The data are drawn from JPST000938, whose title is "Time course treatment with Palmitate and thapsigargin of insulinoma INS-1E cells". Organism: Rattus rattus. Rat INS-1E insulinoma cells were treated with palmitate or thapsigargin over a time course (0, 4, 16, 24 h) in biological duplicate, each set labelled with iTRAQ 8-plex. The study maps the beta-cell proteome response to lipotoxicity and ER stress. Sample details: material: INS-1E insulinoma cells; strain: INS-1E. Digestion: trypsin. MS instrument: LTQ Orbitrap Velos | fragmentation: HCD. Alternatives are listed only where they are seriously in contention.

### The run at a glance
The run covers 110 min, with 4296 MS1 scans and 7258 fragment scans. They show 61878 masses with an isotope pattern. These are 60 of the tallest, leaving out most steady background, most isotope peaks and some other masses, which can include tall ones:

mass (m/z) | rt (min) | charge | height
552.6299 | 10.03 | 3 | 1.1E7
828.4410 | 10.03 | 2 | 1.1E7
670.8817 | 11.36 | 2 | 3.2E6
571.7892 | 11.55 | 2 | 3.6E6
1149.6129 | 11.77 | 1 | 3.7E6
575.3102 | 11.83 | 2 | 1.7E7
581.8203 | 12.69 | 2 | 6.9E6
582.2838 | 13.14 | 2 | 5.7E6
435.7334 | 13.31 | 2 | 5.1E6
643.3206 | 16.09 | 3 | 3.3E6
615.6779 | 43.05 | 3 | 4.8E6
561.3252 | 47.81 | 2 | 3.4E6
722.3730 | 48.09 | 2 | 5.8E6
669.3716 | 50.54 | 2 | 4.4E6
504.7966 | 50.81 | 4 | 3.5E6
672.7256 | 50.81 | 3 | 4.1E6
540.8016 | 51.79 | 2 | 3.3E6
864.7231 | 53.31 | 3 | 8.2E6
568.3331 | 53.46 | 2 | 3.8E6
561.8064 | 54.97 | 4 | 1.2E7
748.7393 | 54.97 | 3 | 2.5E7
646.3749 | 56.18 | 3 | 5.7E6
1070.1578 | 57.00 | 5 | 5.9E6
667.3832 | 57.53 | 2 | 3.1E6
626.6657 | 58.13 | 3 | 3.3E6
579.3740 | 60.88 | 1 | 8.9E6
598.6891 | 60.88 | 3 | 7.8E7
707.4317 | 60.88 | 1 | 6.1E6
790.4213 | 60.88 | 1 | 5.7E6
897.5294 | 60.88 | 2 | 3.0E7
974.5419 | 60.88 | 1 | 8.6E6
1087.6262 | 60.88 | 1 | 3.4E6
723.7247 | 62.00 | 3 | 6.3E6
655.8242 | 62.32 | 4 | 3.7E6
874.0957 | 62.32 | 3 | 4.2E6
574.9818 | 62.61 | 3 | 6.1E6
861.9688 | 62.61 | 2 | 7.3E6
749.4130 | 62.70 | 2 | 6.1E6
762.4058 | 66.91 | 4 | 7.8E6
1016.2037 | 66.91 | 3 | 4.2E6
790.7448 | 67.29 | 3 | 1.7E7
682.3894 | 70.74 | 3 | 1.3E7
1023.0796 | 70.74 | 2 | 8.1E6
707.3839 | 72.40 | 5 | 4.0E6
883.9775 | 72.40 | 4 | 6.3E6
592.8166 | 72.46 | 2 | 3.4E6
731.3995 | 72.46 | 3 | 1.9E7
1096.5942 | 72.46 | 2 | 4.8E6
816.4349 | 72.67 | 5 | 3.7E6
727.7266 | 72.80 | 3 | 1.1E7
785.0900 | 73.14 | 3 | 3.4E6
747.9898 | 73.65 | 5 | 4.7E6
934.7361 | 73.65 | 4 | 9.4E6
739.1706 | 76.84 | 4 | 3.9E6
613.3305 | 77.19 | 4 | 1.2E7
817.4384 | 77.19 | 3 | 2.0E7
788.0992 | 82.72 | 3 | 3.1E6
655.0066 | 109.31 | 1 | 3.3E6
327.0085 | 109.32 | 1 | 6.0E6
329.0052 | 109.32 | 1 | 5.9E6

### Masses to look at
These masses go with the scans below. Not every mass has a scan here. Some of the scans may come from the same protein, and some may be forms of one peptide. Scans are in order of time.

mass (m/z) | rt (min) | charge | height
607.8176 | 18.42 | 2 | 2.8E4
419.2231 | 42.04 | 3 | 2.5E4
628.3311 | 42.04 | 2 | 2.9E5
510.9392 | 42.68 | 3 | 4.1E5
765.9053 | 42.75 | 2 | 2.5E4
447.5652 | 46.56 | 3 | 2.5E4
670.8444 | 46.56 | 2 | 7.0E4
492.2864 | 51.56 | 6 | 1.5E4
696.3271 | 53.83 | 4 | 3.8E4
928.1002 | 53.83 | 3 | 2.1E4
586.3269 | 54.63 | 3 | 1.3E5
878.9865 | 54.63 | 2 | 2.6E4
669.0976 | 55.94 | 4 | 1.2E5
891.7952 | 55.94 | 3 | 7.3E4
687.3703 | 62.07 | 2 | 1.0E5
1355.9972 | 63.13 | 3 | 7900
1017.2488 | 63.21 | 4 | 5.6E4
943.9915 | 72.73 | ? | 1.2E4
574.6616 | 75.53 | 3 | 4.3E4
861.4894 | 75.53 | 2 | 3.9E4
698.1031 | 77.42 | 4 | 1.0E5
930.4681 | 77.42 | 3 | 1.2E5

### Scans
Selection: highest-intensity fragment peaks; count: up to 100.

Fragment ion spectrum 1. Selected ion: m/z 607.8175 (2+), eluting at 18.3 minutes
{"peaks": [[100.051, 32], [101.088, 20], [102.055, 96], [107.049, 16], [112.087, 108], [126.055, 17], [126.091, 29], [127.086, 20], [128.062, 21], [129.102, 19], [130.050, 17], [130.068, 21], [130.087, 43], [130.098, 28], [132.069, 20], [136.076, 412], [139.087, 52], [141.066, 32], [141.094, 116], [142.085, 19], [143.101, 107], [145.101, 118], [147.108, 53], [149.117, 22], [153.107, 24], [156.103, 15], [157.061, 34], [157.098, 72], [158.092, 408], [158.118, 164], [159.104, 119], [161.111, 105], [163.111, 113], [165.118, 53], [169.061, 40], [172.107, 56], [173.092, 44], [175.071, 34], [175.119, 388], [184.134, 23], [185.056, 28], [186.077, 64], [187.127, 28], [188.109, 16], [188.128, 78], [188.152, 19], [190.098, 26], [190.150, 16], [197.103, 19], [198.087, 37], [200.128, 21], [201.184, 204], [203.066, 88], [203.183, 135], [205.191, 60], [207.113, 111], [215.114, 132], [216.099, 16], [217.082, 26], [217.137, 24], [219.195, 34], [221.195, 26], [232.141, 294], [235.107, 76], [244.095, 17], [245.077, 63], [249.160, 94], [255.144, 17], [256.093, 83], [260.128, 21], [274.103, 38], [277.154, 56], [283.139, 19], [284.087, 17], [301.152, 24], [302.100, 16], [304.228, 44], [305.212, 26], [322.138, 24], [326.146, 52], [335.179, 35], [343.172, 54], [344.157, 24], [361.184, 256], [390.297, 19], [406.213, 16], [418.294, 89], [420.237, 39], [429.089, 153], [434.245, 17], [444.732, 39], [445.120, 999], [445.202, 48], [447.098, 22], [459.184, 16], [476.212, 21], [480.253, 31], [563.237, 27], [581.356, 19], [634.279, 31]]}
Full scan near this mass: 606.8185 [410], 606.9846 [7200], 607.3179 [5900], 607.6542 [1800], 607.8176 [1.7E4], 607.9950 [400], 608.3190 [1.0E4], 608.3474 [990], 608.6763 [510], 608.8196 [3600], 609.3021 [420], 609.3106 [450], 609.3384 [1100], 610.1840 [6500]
Likeliest peptide: [iTRAQ8plex]-IYASDEGR
Estimated probability: 95%
Other contenders: none in contention
Protein: Inositol hexakisphosphate and diphosphoinositol-pentakisphosphate kinase 1 (Ppip5k1, P0C644, Rattus norvegicus)
Explained peaks:
imm E	102.055
imm R-NH3	112.087
imm Y	136.076
y1-NH3	158.092
y1	175.119
y2-NH3	215.114
y2	232.141
internal ASD-H2O	256.093
internal ASD	274.103
internal DEG-H2O	284.087
internal DEG	302.100
intact tag	305.212
internal YAS	322.138
y3-H2O	343.172
y3-NH3	344.157
y3	361.184
a1	390.297
b1	418.294
y4-NH3	459.184
y4	476.212
y5	563.237
b2	581.356
y6	634.279

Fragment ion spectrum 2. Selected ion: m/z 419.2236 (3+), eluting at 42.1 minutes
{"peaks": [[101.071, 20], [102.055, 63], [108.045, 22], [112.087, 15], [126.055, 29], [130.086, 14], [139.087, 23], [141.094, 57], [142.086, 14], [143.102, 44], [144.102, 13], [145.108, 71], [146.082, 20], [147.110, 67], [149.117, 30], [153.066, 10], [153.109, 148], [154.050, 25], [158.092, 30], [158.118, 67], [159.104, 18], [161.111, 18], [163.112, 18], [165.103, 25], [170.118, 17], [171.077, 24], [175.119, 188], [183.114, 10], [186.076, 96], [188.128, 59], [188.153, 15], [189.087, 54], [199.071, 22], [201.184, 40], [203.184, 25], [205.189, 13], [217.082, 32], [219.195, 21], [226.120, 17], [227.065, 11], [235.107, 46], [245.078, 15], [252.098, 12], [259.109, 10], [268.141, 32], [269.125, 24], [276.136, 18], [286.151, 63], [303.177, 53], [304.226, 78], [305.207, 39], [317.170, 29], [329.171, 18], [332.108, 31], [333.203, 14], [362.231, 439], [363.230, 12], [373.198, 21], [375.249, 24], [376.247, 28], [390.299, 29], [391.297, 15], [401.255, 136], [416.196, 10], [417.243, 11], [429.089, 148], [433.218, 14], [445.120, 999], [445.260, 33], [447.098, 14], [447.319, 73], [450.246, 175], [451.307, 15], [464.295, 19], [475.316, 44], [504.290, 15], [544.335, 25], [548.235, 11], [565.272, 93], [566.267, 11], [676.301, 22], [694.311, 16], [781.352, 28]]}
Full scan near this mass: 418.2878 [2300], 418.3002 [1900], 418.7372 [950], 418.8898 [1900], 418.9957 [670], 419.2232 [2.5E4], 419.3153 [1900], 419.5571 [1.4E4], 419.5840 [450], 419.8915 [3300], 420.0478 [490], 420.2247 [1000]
Likeliest peptide: [iTRAQ8plex]-GLSEDFQR
Estimated probability: 99%
Other contenders: none in contention
Protein: Neurochondrin (Ncdn, O35095, Rattus norvegicus)
Explained peaks:
imm Q	101.071
imm E	102.055
imm R-NH3	112.087
y1-NH3	158.092
y1	175.119
y2-NH3	286.151
y2	303.177
intact tag	305.207
internal SED	332.108
b1	362.231
b1 13C	363.230
y3-NH3	433.218
a2	447.319
y3	450.246
b2	475.316
b3-H2O	544.335
y4-NH3	548.235
y4	565.272
y4 13C	566.267
y5-H2O	676.301
y5	694.311
y6	781.352

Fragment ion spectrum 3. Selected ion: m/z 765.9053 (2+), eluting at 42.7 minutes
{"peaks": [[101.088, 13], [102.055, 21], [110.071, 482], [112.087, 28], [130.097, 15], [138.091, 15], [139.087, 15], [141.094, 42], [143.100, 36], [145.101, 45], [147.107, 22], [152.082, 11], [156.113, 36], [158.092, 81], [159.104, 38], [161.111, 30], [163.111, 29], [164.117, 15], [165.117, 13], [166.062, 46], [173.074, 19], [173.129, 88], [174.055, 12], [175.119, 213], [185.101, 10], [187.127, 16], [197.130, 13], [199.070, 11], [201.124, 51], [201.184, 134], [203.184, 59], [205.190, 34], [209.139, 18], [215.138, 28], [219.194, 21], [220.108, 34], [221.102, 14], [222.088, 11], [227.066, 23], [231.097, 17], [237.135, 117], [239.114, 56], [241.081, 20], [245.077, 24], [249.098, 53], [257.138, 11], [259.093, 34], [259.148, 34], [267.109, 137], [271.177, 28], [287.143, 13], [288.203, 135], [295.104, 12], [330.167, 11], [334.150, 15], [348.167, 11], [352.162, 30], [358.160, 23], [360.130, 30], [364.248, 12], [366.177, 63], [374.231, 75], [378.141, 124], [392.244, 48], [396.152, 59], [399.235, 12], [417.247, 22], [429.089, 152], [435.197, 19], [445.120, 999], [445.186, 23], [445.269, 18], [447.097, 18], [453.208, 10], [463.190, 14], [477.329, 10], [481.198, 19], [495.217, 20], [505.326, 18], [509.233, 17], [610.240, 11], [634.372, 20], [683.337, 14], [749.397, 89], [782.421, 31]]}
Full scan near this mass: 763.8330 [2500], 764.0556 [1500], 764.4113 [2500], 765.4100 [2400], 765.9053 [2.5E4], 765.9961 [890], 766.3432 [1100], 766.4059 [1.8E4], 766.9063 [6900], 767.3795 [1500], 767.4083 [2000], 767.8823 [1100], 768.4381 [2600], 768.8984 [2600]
Likeliest peptide: [iTRAQ8plex]-SIEDVHEEIR
Estimated probability: 99%
Other contenders: none in contention
Protein: dTMP kinase (Dtymk, A0ABK0L3Q7, Rattus norvegicus)
Explained peaks:
imm E	102.055
imm H	110.071
imm R-NH3	112.087
y1-NH3	158.092
y1	175.119
y2-NH3	271.177
y2	288.203
internal VHE-H2O	348.167
internal DVH	352.162
internal IED	358.160
a1	364.248
internal VHE	366.177
internal HEE-H2O	378.141
b1	392.244
internal HEE	396.152
y3-H2O	399.235
y3	417.247
a2	477.329
internal EDVH	481.198
internal VHEE	495.217
b2	505.326
internal HEEI	509.233
b3	634.372
y5	683.337
b4	749.397
y6	782.421

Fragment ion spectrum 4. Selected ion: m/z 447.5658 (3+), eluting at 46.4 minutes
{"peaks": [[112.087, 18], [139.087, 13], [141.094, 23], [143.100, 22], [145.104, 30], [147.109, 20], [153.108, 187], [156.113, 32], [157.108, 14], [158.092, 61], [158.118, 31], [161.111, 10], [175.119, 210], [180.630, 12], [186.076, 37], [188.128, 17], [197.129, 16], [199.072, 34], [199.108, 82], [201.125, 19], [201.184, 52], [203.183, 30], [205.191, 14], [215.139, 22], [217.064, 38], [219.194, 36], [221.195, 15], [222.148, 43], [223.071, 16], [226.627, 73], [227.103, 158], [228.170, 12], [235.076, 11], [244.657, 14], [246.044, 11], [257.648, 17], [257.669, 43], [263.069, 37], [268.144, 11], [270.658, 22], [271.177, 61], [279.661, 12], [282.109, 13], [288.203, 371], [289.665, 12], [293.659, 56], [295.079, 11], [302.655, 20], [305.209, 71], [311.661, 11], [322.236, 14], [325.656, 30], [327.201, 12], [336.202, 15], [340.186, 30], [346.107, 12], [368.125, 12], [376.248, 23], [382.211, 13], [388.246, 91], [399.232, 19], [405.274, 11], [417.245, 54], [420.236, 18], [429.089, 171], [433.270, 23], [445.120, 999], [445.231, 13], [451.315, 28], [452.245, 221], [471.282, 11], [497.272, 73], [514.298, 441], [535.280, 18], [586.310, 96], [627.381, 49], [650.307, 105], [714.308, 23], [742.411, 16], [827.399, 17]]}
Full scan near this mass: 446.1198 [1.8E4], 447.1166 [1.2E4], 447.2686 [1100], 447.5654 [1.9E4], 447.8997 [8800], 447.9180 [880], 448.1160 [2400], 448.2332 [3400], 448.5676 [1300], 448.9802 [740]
Likeliest peptide: [iTRAQ8plex]-M[Oxidation]M[Oxidation]DIPEIR
Estimated probability: 99%
Other contenders: none in contention
Protein: Protein CMSS1 (Cmss1, Q5FVR6, Rattus norvegicus)
Explained peaks:
imm R-NH3	112.087
y1-H2O	157.108
y1-NH3	158.092
y1	175.119
y4 2+	257.648
y2-NH3	271.177
y2	288.203
intact tag	305.209
internal IPE	340.186
y3-H2O	399.232
y3	417.245
y7 2+	445.231
b1	452.245
y4-NH3	497.272
y4	514.298
b2-CH4SO	535.280
y5	627.381
b3-CH4SO	650.307
b3	714.308
y6	742.411
b4	827.399

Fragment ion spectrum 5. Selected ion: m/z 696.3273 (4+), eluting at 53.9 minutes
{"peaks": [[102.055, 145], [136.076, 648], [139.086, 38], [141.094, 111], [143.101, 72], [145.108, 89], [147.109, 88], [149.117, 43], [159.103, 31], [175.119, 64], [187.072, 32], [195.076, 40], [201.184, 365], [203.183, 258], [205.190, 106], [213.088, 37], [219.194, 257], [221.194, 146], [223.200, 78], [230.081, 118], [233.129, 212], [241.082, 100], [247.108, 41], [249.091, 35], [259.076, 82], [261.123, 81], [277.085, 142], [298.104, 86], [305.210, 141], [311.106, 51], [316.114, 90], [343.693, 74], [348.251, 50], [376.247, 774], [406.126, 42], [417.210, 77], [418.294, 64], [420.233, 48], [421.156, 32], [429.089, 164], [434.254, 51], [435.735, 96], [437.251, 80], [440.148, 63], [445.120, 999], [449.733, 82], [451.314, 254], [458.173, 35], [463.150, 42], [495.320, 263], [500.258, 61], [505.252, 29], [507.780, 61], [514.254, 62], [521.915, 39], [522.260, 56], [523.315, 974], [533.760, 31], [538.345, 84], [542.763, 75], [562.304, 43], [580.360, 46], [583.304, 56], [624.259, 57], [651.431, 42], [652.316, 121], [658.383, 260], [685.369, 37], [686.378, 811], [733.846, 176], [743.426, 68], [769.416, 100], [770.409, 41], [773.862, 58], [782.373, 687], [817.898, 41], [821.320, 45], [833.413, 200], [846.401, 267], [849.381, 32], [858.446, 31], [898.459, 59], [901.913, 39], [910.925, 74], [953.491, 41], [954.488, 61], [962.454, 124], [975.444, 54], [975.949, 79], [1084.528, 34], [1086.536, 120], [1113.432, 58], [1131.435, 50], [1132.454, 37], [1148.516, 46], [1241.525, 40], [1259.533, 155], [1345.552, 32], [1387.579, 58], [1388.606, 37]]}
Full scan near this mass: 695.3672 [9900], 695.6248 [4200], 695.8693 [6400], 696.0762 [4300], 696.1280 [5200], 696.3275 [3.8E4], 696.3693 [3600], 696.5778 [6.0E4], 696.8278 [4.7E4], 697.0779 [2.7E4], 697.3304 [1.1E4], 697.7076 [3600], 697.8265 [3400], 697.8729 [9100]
Likeliest peptide: [iTRAQ8plex]-AFYM[Oxidation]EEGAPYC[Carbamidomethyl]ERDYEK[iTRAQ8plex]
Estimated probability: 99%
Other contenders: none in contention
Protein: PDZ and LIM domain protein 7 (Pdlim7, Q9Z1Z9, Rattus norvegicus)
Explained peaks:
imm E	102.055
imm Y	136.076
internal EG	187.072
internal PY-CO	233.129
internal M[Oxidation]E-CO	249.091
internal M[Oxidation]E-H2O	259.076
internal PY	261.123
internal M[Oxidation]E	277.085
internal EEG-H2O	298.104
intact tag	305.210
internal YM[Oxidation]	311.106
internal EEG	316.114
a1	348.251
b1	376.247
internal M[Oxidation]EE	406.126
internal PYC[Carbamidomethyl]	421.156
internal YM[Oxidation]E	440.148
y1	451.314
internal FYM[Oxidation]	458.173
internal M[Oxidation]EEG	463.150
a2	495.320
y5 2+	507.780
y9 3+	521.915
b2	523.315
y2	580.360
y7 2+	652.316
a3	658.383
b3	686.378
y8 2+	733.846
y3	743.426
b4-CH4SO	769.416
b4-CH4SO 13C	770.409
y9-NH3 2+	773.862
y9 2+	782.373
y10 2+	817.898
internal PYC[Carbamidomethyl]ERD	821.320
b4	833.413
y11 2+	846.401
y4	858.446
b5-CH4SO	898.459
y12-H2O 2+	901.913
y12 2+	910.925
b5	962.454
y13 2+	975.444
y13 2+ 13C	975.949
b7-CH4SO	1084.528
b7	1148.516

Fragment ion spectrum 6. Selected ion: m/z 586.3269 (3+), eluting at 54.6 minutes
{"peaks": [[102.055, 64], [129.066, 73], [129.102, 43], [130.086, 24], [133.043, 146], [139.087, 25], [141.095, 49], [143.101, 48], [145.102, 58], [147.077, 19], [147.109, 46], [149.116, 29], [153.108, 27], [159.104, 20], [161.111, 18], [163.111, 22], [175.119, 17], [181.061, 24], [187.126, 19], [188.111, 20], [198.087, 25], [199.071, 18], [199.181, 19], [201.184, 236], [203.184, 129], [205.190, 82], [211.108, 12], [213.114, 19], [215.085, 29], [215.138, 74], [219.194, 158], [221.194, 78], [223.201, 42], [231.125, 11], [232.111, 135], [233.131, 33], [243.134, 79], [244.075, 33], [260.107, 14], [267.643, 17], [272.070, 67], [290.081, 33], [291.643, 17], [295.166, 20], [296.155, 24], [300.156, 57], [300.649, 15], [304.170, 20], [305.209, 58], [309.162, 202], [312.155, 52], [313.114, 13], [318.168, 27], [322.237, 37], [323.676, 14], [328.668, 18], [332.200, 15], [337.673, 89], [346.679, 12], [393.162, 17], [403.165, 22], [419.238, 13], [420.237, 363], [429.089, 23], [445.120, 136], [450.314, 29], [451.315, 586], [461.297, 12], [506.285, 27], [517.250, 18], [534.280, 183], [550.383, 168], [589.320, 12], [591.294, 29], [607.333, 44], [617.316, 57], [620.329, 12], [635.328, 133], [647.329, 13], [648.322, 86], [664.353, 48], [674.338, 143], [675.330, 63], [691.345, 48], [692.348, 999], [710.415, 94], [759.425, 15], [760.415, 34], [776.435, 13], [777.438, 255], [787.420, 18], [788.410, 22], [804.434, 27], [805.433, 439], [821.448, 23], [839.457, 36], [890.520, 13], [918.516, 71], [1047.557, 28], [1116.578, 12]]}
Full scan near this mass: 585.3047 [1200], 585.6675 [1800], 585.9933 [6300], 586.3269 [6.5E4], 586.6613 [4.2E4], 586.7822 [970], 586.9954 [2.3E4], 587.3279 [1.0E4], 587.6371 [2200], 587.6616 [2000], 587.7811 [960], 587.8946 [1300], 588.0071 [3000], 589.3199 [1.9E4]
Likeliest peptide: [iTRAQ8plex]-DNTGILEC[Carbamidomethyl]VK[iTRAQ8plex]
Estimated probability: 99%
Other contenders: none in contention
Protein: Mitochondrial outer membrane protein SLC25A46 (Slc25a46, Q5EB62, Rattus norvegicus)
Explained peaks:
imm E	102.055
imm C(cam)	133.043
internal LE-CO	215.138
internal C[Carbamidomethyl]V-CO	232.111
internal LE	243.134
internal C[Carbamidomethyl]V	260.107
internal EC[Carbamidomethyl]-H2O	272.070
internal EC[Carbamidomethyl]	290.081
intact tag	305.209
internal LEC[Carbamidomethyl]	403.165
b1	420.237
y1	451.315
a2	506.285
b2-NH3	517.250
b2	534.280
y2	550.383
a3	607.333
b3-H2O	617.316
b3	635.328
a4	664.353
b4-H2O	674.338
b4-H2O 13C	675.330
b4	692.348
y3	710.415
a5	777.438
b5-H2O	787.420
b5-NH3	788.410
b5	805.433
y4-H2O	821.448
y4	839.457
a6	890.520
b6	918.516
b7	1047.557

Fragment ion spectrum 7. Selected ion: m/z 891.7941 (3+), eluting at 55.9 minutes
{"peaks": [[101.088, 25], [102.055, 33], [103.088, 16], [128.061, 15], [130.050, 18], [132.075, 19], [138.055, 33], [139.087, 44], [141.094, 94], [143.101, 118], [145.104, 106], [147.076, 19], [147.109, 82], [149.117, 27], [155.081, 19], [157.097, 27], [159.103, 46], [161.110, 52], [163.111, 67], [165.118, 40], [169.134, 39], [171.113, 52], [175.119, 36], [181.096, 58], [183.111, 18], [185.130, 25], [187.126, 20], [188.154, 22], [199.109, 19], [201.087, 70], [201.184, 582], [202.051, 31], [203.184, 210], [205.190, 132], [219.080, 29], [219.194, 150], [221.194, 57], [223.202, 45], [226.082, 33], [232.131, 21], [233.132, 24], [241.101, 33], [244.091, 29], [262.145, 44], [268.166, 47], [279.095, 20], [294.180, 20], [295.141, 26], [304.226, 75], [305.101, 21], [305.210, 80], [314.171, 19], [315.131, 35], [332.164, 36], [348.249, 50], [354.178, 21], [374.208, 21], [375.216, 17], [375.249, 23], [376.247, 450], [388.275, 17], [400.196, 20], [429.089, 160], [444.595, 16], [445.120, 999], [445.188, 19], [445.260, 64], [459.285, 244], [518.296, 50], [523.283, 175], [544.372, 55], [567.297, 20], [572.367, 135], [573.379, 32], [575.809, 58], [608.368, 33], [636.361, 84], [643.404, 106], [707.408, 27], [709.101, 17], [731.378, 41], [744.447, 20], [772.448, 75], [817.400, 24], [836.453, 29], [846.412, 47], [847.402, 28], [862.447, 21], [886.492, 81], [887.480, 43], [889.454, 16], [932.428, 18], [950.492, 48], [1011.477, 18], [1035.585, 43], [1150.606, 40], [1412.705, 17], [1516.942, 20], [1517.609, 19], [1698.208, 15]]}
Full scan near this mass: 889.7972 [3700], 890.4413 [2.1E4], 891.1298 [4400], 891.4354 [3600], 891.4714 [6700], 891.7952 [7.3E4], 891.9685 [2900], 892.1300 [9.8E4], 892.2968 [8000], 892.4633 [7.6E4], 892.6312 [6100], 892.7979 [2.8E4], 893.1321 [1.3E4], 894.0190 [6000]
Likeliest peptide: [iTRAQ8plex]-AM[Oxidation]LAENPTLFDDRENK[iTRAQ8plex]GQ
Estimated probability: 99%
Other contenders: none in contention
Protein: Proline rich 15-like (Prr15l, M0RB72, Rattus norvegicus)
Explained peaks:
imm E	102.055
y1-NH3	130.050
y1	147.076
intact tag	305.210
a1	348.249
b1	376.247
b2-CH4SO	459.285
y6 2+	518.296
b2	523.283
y7-NH3 2+	567.297
b3-CH4SO	572.367
b3-CH4SO 13C	573.379
y7 2+	575.809
a3	608.368
b3	636.361
b4-CH4SO	643.404
b4	707.408
b5-CH4SO	772.448
b5	836.453
y12 2+	862.447
b6-CH4SO	886.492
b6	950.492
y6	1035.585
y7	1150.606
y9	1412.705

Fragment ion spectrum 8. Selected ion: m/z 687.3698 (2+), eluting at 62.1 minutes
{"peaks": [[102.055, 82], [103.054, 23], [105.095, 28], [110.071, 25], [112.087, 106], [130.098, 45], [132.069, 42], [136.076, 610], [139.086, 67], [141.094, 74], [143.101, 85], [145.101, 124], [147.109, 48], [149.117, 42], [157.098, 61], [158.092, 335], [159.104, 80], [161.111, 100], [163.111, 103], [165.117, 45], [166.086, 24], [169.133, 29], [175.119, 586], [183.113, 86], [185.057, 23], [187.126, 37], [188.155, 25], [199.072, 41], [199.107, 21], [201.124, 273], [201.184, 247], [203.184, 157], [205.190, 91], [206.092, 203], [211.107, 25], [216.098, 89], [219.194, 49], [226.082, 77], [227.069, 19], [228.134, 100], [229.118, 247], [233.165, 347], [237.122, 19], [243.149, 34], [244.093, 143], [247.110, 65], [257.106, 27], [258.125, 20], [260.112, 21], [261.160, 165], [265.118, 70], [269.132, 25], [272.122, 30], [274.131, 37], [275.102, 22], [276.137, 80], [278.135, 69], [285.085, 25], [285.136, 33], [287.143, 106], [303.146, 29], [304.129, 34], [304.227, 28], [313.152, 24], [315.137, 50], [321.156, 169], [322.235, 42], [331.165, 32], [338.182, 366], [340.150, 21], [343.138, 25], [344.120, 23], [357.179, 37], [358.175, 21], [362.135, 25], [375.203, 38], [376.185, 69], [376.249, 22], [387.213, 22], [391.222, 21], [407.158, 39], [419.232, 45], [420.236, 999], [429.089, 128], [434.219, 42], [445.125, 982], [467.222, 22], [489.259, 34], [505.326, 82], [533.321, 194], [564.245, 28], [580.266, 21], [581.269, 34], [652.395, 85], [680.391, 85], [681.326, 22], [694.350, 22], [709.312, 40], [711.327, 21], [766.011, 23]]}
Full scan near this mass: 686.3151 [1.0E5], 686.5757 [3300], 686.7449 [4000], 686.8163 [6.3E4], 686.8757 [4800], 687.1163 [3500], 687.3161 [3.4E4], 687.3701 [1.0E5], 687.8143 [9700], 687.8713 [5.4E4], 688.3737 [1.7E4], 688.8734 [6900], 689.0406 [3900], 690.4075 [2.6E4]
Likeliest peptide: [iTRAQ8plex]-DLFINEYR
Estimated probability: 99%
Other contenders: none in contention
Protein: Anaphase-promoting complex subunit 2 (Anapc2, F7EWF8, Rattus norvegicus)
Explained peaks:
imm E	102.055
imm R-NH3	112.087
imm Y	136.076
y1-NH3	158.092
y1	175.119
y2-NH3	321.156
y2	338.182
internal INE	357.179
internal FIN	375.203
internal NEY	407.158
b1	420.236
y3	467.222
a2	505.326
b2	533.321
y4-NH3	564.245
y4	581.269
a3	652.395
b3	680.391
y5	694.350

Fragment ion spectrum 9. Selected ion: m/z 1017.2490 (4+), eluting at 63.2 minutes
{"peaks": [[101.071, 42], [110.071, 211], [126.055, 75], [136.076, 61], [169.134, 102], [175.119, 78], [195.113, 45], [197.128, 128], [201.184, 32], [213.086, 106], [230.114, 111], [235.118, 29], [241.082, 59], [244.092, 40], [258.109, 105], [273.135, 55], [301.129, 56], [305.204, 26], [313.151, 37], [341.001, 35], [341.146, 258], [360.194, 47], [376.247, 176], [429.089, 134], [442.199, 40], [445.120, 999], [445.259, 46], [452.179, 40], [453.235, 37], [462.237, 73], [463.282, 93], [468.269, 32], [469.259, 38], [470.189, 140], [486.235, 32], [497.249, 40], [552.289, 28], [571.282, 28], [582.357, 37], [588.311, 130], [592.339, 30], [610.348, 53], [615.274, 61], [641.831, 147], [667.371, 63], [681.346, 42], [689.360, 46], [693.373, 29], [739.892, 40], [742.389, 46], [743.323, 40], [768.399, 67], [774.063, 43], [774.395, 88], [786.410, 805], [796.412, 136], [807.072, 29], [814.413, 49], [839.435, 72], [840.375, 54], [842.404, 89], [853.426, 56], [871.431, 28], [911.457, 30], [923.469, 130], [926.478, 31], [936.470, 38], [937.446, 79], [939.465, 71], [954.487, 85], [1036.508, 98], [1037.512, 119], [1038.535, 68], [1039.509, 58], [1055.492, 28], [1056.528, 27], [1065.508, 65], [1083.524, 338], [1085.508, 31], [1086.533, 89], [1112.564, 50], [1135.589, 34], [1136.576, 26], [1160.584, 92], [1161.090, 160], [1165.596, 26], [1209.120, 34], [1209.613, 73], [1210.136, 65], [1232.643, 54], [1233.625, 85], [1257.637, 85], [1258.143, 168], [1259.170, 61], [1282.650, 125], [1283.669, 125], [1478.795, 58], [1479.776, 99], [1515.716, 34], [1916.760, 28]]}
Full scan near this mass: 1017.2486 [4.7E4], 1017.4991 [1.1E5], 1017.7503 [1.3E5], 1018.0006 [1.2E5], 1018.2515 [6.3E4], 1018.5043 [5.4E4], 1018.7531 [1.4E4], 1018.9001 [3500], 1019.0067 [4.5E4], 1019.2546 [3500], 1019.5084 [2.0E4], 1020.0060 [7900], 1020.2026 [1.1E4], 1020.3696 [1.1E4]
Likeliest peptide: [iTRAQ8plex]-ASFGEGTEPDQEPPPPYQEQVPVPVYHPTPSQTR
Estimated probability: 99%
Other contenders: none in contention
Protein: RING finger protein 11 (Rnf11, A6JYZ1, Rattus norvegicus)
Explained peaks:
imm Q	101.071
imm H	110.071
imm Y	136.076
internal VP-CO	169.134
y1	175.119
internal PP	195.113
internal VP	197.128
internal PD	213.086
internal QT	230.114
internal HP	235.118
internal DQ	244.092
internal QE	258.109
internal YH-CO	273.135
internal YH	301.129
internal PSQ	313.151
internal PDQ	341.146
internal PVY	360.194
b1	376.247
y8-H2O 2+	453.235
y8 2+	462.237
b2	463.282
internal EPDQ	470.189
internal PPYQ	486.235
internal PVYH	497.249
internal PPPPY	552.289
y5-NH3	571.282
a3	582.357
y5	588.311
b3-H2O	592.339
b3	610.348
internal PPYQE	615.274
y11 2+	641.831
b4	667.371
y6	689.360
internal PVPVYH	693.373
y13 2+	739.892
y7-H2O	768.399
y20 3+	774.063
y20 3+ 13C	774.395
y7	786.410
b5	796.412
b6	853.426
y8	923.469
a7	926.478
b7-H2O	936.470
b7	954.487
b8-H2O	1065.508
b8	1083.524
y9	1086.533
y20 2+	1160.584
y20 2+ 13C	1161.090
y21 2+	1209.120
y21 2+ 13C	1209.613
y22 2+	1257.637
y22 2+ 13C	1258.143
y11	1282.650
y11 13C	1283.669
y13	1478.795
y13 13C	1479.776

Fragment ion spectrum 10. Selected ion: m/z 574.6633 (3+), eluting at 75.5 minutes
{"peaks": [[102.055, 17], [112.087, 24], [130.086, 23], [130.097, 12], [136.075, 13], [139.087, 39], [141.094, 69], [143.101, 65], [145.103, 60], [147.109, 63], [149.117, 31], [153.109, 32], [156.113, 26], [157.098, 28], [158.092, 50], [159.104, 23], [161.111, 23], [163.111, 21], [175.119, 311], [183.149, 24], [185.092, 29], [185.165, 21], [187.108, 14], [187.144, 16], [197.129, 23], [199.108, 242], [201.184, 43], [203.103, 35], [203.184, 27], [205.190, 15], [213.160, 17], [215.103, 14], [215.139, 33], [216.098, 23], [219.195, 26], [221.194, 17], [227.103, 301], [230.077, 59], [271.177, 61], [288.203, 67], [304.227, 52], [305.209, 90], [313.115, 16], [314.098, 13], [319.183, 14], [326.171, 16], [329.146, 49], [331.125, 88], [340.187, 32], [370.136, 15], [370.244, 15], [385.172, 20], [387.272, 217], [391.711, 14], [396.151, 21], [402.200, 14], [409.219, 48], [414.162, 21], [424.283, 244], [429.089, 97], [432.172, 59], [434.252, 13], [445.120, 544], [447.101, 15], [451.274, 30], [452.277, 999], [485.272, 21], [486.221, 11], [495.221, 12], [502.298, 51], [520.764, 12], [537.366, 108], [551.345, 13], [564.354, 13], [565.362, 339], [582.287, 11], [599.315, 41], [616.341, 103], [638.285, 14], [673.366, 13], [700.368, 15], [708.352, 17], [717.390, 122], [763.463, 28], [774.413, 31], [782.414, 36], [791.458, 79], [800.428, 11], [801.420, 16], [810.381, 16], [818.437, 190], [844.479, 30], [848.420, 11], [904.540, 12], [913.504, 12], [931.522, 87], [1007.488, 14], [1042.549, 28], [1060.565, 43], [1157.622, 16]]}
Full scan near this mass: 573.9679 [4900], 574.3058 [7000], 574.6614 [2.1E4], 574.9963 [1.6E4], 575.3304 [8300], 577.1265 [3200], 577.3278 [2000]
Likeliest peptide: [iTRAQ8plex]-FIPEITTNDVLR
Estimated probability: 99%
Other contenders: none in contention
Protein: L-2-hydroxyglutarate dehydrogenase, mitochondrial (L2hgdh, D3ZVS2, Rattus norvegicus)
Explained peaks:
imm E	102.055
imm R-NH3	112.087
y1-NH3	158.092
y1	175.119
internal TT-H2O	185.092
internal VL-CO	185.165
internal DV-CO	187.108
internal IT-CO	187.144
internal IT-H2O	197.129
internal PE-CO	199.108
internal TT	203.103
internal VL	213.160
internal DV	215.103
internal IT	215.139
internal TN	216.098
internal PE	227.103
internal ND	230.077
y2-NH3	271.177
y2	288.203
intact tag	305.209
internal TND-H2O	313.115
internal NDV	329.146
internal TND	331.125
internal IPE	340.187
y3-NH3	370.244
y3	387.272
a1	424.283
internal TTND	432.172
b1	452.277
y4-NH3	485.272
y4	502.298
a2	537.366
b2	565.362
y5-NH3	599.315
y5	616.341
y6-NH3	700.368
y6	717.390
a4	763.463
b4	791.458
y7-H2O	800.428
y7	818.437
b5	904.540
y8-H2O	913.504
y8	931.522
y9-H2O	1042.549
y9	1060.565
y10	1157.622

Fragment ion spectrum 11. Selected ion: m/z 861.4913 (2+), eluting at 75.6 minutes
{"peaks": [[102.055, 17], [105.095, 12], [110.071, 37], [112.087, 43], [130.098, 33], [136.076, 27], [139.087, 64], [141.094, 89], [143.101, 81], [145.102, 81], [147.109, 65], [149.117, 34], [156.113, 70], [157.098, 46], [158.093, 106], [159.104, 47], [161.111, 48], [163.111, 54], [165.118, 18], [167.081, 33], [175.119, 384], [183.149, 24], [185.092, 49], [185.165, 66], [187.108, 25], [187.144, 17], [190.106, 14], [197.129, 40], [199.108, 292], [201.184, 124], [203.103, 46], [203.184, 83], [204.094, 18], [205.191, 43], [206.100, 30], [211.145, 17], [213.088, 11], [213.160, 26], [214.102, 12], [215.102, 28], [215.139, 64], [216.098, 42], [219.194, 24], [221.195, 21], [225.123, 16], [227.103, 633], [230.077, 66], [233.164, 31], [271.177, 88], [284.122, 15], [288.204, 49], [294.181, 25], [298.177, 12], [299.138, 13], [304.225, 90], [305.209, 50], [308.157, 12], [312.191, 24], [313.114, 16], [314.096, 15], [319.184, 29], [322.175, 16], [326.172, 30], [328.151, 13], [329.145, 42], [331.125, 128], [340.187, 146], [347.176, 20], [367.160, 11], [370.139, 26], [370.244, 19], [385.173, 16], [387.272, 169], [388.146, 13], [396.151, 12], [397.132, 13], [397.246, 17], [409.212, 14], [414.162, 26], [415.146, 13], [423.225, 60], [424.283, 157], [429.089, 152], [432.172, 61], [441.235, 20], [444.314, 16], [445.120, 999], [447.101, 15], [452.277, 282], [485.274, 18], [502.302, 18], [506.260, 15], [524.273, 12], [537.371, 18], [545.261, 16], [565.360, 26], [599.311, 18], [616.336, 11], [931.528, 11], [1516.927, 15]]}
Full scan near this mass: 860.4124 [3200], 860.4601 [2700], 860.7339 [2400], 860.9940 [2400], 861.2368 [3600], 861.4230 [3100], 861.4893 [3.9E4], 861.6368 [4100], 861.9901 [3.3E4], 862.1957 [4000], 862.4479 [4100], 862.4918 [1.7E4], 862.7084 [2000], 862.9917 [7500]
The same neutral mass as scan 10, at another charge and at about the same time. Shared peaks include that scan's b1, b2, y1, y2, y3, y4, y5 and y8.
Likeliest peptide: [iTRAQ8plex]-FIPEITTNDVLR
Estimated probability: 99%
Other contenders: none in contention
Protein: L-2-hydroxyglutarate dehydrogenase, mitochondrial (L2hgdh, D3ZVS2, Rattus norvegicus)
Explained peaks:
imm E	102.055
imm R-NH3	112.087
y1-NH3	158.093
y1	175.119
y2-NH3	271.177
y2	288.204
intact tag	305.209
internal TND-H2O	313.114
internal IPE-H2O	322.175
internal NDV	329.145
internal TND	331.125
internal IPE	340.187
y3-NH3	370.244
y3	387.272
a1	424.283
internal TTND	432.172
internal PEIT	441.235
b1	452.277
y4-NH3	485.274
y4	502.302
a2	537.371
b2	565.360
y5-NH3	599.311
y5	616.336
y8	931.528

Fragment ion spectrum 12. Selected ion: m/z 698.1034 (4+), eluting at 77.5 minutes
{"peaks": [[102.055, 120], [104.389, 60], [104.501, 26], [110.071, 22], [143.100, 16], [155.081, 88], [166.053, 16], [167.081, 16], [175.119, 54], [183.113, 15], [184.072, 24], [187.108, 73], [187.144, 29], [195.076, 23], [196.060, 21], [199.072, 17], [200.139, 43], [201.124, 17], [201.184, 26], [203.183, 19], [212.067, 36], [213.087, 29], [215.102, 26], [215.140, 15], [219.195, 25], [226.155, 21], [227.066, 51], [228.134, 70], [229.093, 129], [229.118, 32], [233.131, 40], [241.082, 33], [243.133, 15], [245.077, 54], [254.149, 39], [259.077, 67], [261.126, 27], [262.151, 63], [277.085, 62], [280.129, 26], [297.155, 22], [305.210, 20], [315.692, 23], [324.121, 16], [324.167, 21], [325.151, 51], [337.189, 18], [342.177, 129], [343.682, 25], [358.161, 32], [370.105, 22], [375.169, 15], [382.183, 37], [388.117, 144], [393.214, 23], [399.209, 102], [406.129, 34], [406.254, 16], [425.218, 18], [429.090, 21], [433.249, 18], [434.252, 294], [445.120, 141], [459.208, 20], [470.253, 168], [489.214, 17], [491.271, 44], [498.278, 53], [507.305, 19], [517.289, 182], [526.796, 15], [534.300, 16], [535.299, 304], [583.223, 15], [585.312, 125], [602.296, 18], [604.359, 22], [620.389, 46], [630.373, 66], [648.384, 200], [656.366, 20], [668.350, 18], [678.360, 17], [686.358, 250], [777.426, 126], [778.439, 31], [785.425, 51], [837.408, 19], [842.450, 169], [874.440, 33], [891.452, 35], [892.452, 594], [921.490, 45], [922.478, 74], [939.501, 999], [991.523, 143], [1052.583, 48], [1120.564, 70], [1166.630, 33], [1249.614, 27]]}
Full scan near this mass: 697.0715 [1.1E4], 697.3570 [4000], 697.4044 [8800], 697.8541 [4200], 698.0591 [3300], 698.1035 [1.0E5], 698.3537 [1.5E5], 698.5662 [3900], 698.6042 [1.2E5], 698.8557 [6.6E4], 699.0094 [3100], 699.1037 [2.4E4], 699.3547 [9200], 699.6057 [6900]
Likeliest peptide: [iTRAQ8plex]-ETIEDVEEM[Oxidation]LNNLPGVTSVHSR
Estimated probability: 99%
Other contenders: none in contention
Protein: 26S proteasome non-ATPase regulatory subunit 13 (Psmd13, B0BN93, Rattus norvegicus)
Explained peaks:
imm E	102.055
imm H	110.071
internal PG	155.081
y1	175.119
internal VT-H2O	183.113
internal SV	187.108
internal TI-CO	187.144
internal LN-CO	200.139
internal VT	201.124
internal DV	215.102
internal TI	215.140
internal ED-H2O	227.066
internal LN	228.134
internal NN	229.093
internal VE	229.118
internal M[Oxidation]L-CO	233.131
internal IE	243.133
internal ED	245.077
internal PGV	254.149
internal EM[Oxidation]-H2O	259.077
internal M[Oxidation]L	261.126
y2	262.151
internal EM[Oxidation]	277.085
intact tag	305.210
internal SVH	324.167
internal LNN	342.177
y6 2+	343.682
internal IED	358.161
internal M[Oxidation]LN	375.169
y3-NH3	382.183
internal EEM[Oxidation]-H2O	388.117
y7 2+	393.214
y3	399.209
internal EEM[Oxidation]	406.129
internal TSVH	425.218
b1	434.252
internal TIED	459.208
y9 2+	470.253
internal M[Oxidation]LNN	489.214
y4	498.278
a2	507.305
b2-H2O	517.289
y10 2+	526.796
b2	535.299
y5	585.312
a3	620.389
b3-H2O	630.373
b3	648.384
y6-H2O	668.350
y6	686.358
b4	777.426
b4 13C	778.439
y7	785.425
y8	842.450
b5-H2O	874.440
b5	892.452
y9-H2O	921.490
y9-NH3	922.478
y9	939.501
b6	991.523
y10	1052.583
b7	1120.564
y11	1166.630
b8	1249.614

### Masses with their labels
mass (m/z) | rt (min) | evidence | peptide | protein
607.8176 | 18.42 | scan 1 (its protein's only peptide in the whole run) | [iTRAQ8plex]-IYASDEGR | Ppip5k1 (rests on one peptide)
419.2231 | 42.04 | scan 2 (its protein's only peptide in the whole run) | [iTRAQ8plex]-GLSEDFQR | Ncdn (rests on one peptide)
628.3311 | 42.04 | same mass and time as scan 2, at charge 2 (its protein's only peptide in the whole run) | [iTRAQ8plex]-GLSEDFQR | Ncdn (rests on one peptide)
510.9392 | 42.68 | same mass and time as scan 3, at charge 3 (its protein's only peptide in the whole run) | [iTRAQ8plex]-SIEDVHEEIR | Dtymk (rests on one peptide)
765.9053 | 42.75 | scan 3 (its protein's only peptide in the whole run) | [iTRAQ8plex]-SIEDVHEEIR | Dtymk (rests on one peptide)
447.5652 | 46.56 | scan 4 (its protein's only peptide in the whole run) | [iTRAQ8plex]-M[Oxidation]M[Oxidation]DIPEIR | Cmss1 (rests on one peptide)
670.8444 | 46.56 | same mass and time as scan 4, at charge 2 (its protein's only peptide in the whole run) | [iTRAQ8plex]-M[Oxidation]M[Oxidation]DIPEIR | Cmss1 (rests on one peptide)
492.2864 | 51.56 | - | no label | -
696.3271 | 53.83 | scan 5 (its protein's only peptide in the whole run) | [iTRAQ8plex]-AFYM[Oxidation]EEGAPYC[Carbamidomethyl]ERDYEK[iTRAQ8plex] | Pdlim7 (rests on one peptide)
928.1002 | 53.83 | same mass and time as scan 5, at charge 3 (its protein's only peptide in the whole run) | [iTRAQ8plex]-AFYM[Oxidation]EEGAPYC[Carbamidomethyl]ERDYEK[iTRAQ8plex] | Pdlim7 (rests on one peptide)
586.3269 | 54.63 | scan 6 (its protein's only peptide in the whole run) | [iTRAQ8plex]-DNTGILEC[Carbamidomethyl]VK[iTRAQ8plex] | Slc25a46 (rests on one peptide)
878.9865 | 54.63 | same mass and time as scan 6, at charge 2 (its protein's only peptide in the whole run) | [iTRAQ8plex]-DNTGILEC[Carbamidomethyl]VK[iTRAQ8plex] | Slc25a46 (rests on one peptide)
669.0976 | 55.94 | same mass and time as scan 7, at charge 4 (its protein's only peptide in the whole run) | [iTRAQ8plex]-AM[Oxidation]LAENPTLFDDRENK[iTRAQ8plex]GQ | Prr15l (rests on one peptide)
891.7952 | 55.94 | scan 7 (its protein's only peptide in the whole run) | [iTRAQ8plex]-AM[Oxidation]LAENPTLFDDRENK[iTRAQ8plex]GQ | Prr15l (rests on one peptide)
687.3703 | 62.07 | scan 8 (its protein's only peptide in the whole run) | [iTRAQ8plex]-DLFINEYR | Anapc2 (rests on one peptide)
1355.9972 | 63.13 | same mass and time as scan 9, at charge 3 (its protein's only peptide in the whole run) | [iTRAQ8plex]-ASFGEGTEPDQEPPPPYQEQVPVPVYHPTPSQTR | Rnf11 (rests on one peptide)
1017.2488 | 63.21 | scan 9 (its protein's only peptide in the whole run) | [iTRAQ8plex]-ASFGEGTEPDQEPPPPYQEQVPVPVYHPTPSQTR | Rnf11 (rests on one peptide)
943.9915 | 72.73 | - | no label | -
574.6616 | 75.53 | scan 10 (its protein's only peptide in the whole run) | [iTRAQ8plex]-FIPEITTNDVLR | L2hgdh (rests on one peptide)
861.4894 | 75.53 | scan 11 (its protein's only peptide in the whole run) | [iTRAQ8plex]-FIPEITTNDVLR | L2hgdh (rests on one peptide)
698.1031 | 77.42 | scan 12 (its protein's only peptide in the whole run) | [iTRAQ8plex]-ETIEDVEEM[Oxidation]LNNLPGVTSVHSR | Psmd13 (rests on one peptide)
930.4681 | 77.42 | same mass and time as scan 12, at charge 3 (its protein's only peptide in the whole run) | [iTRAQ8plex]-ETIEDVEEM[Oxidation]LNNLPGVTSVHSR | Psmd13 (rests on one peptide)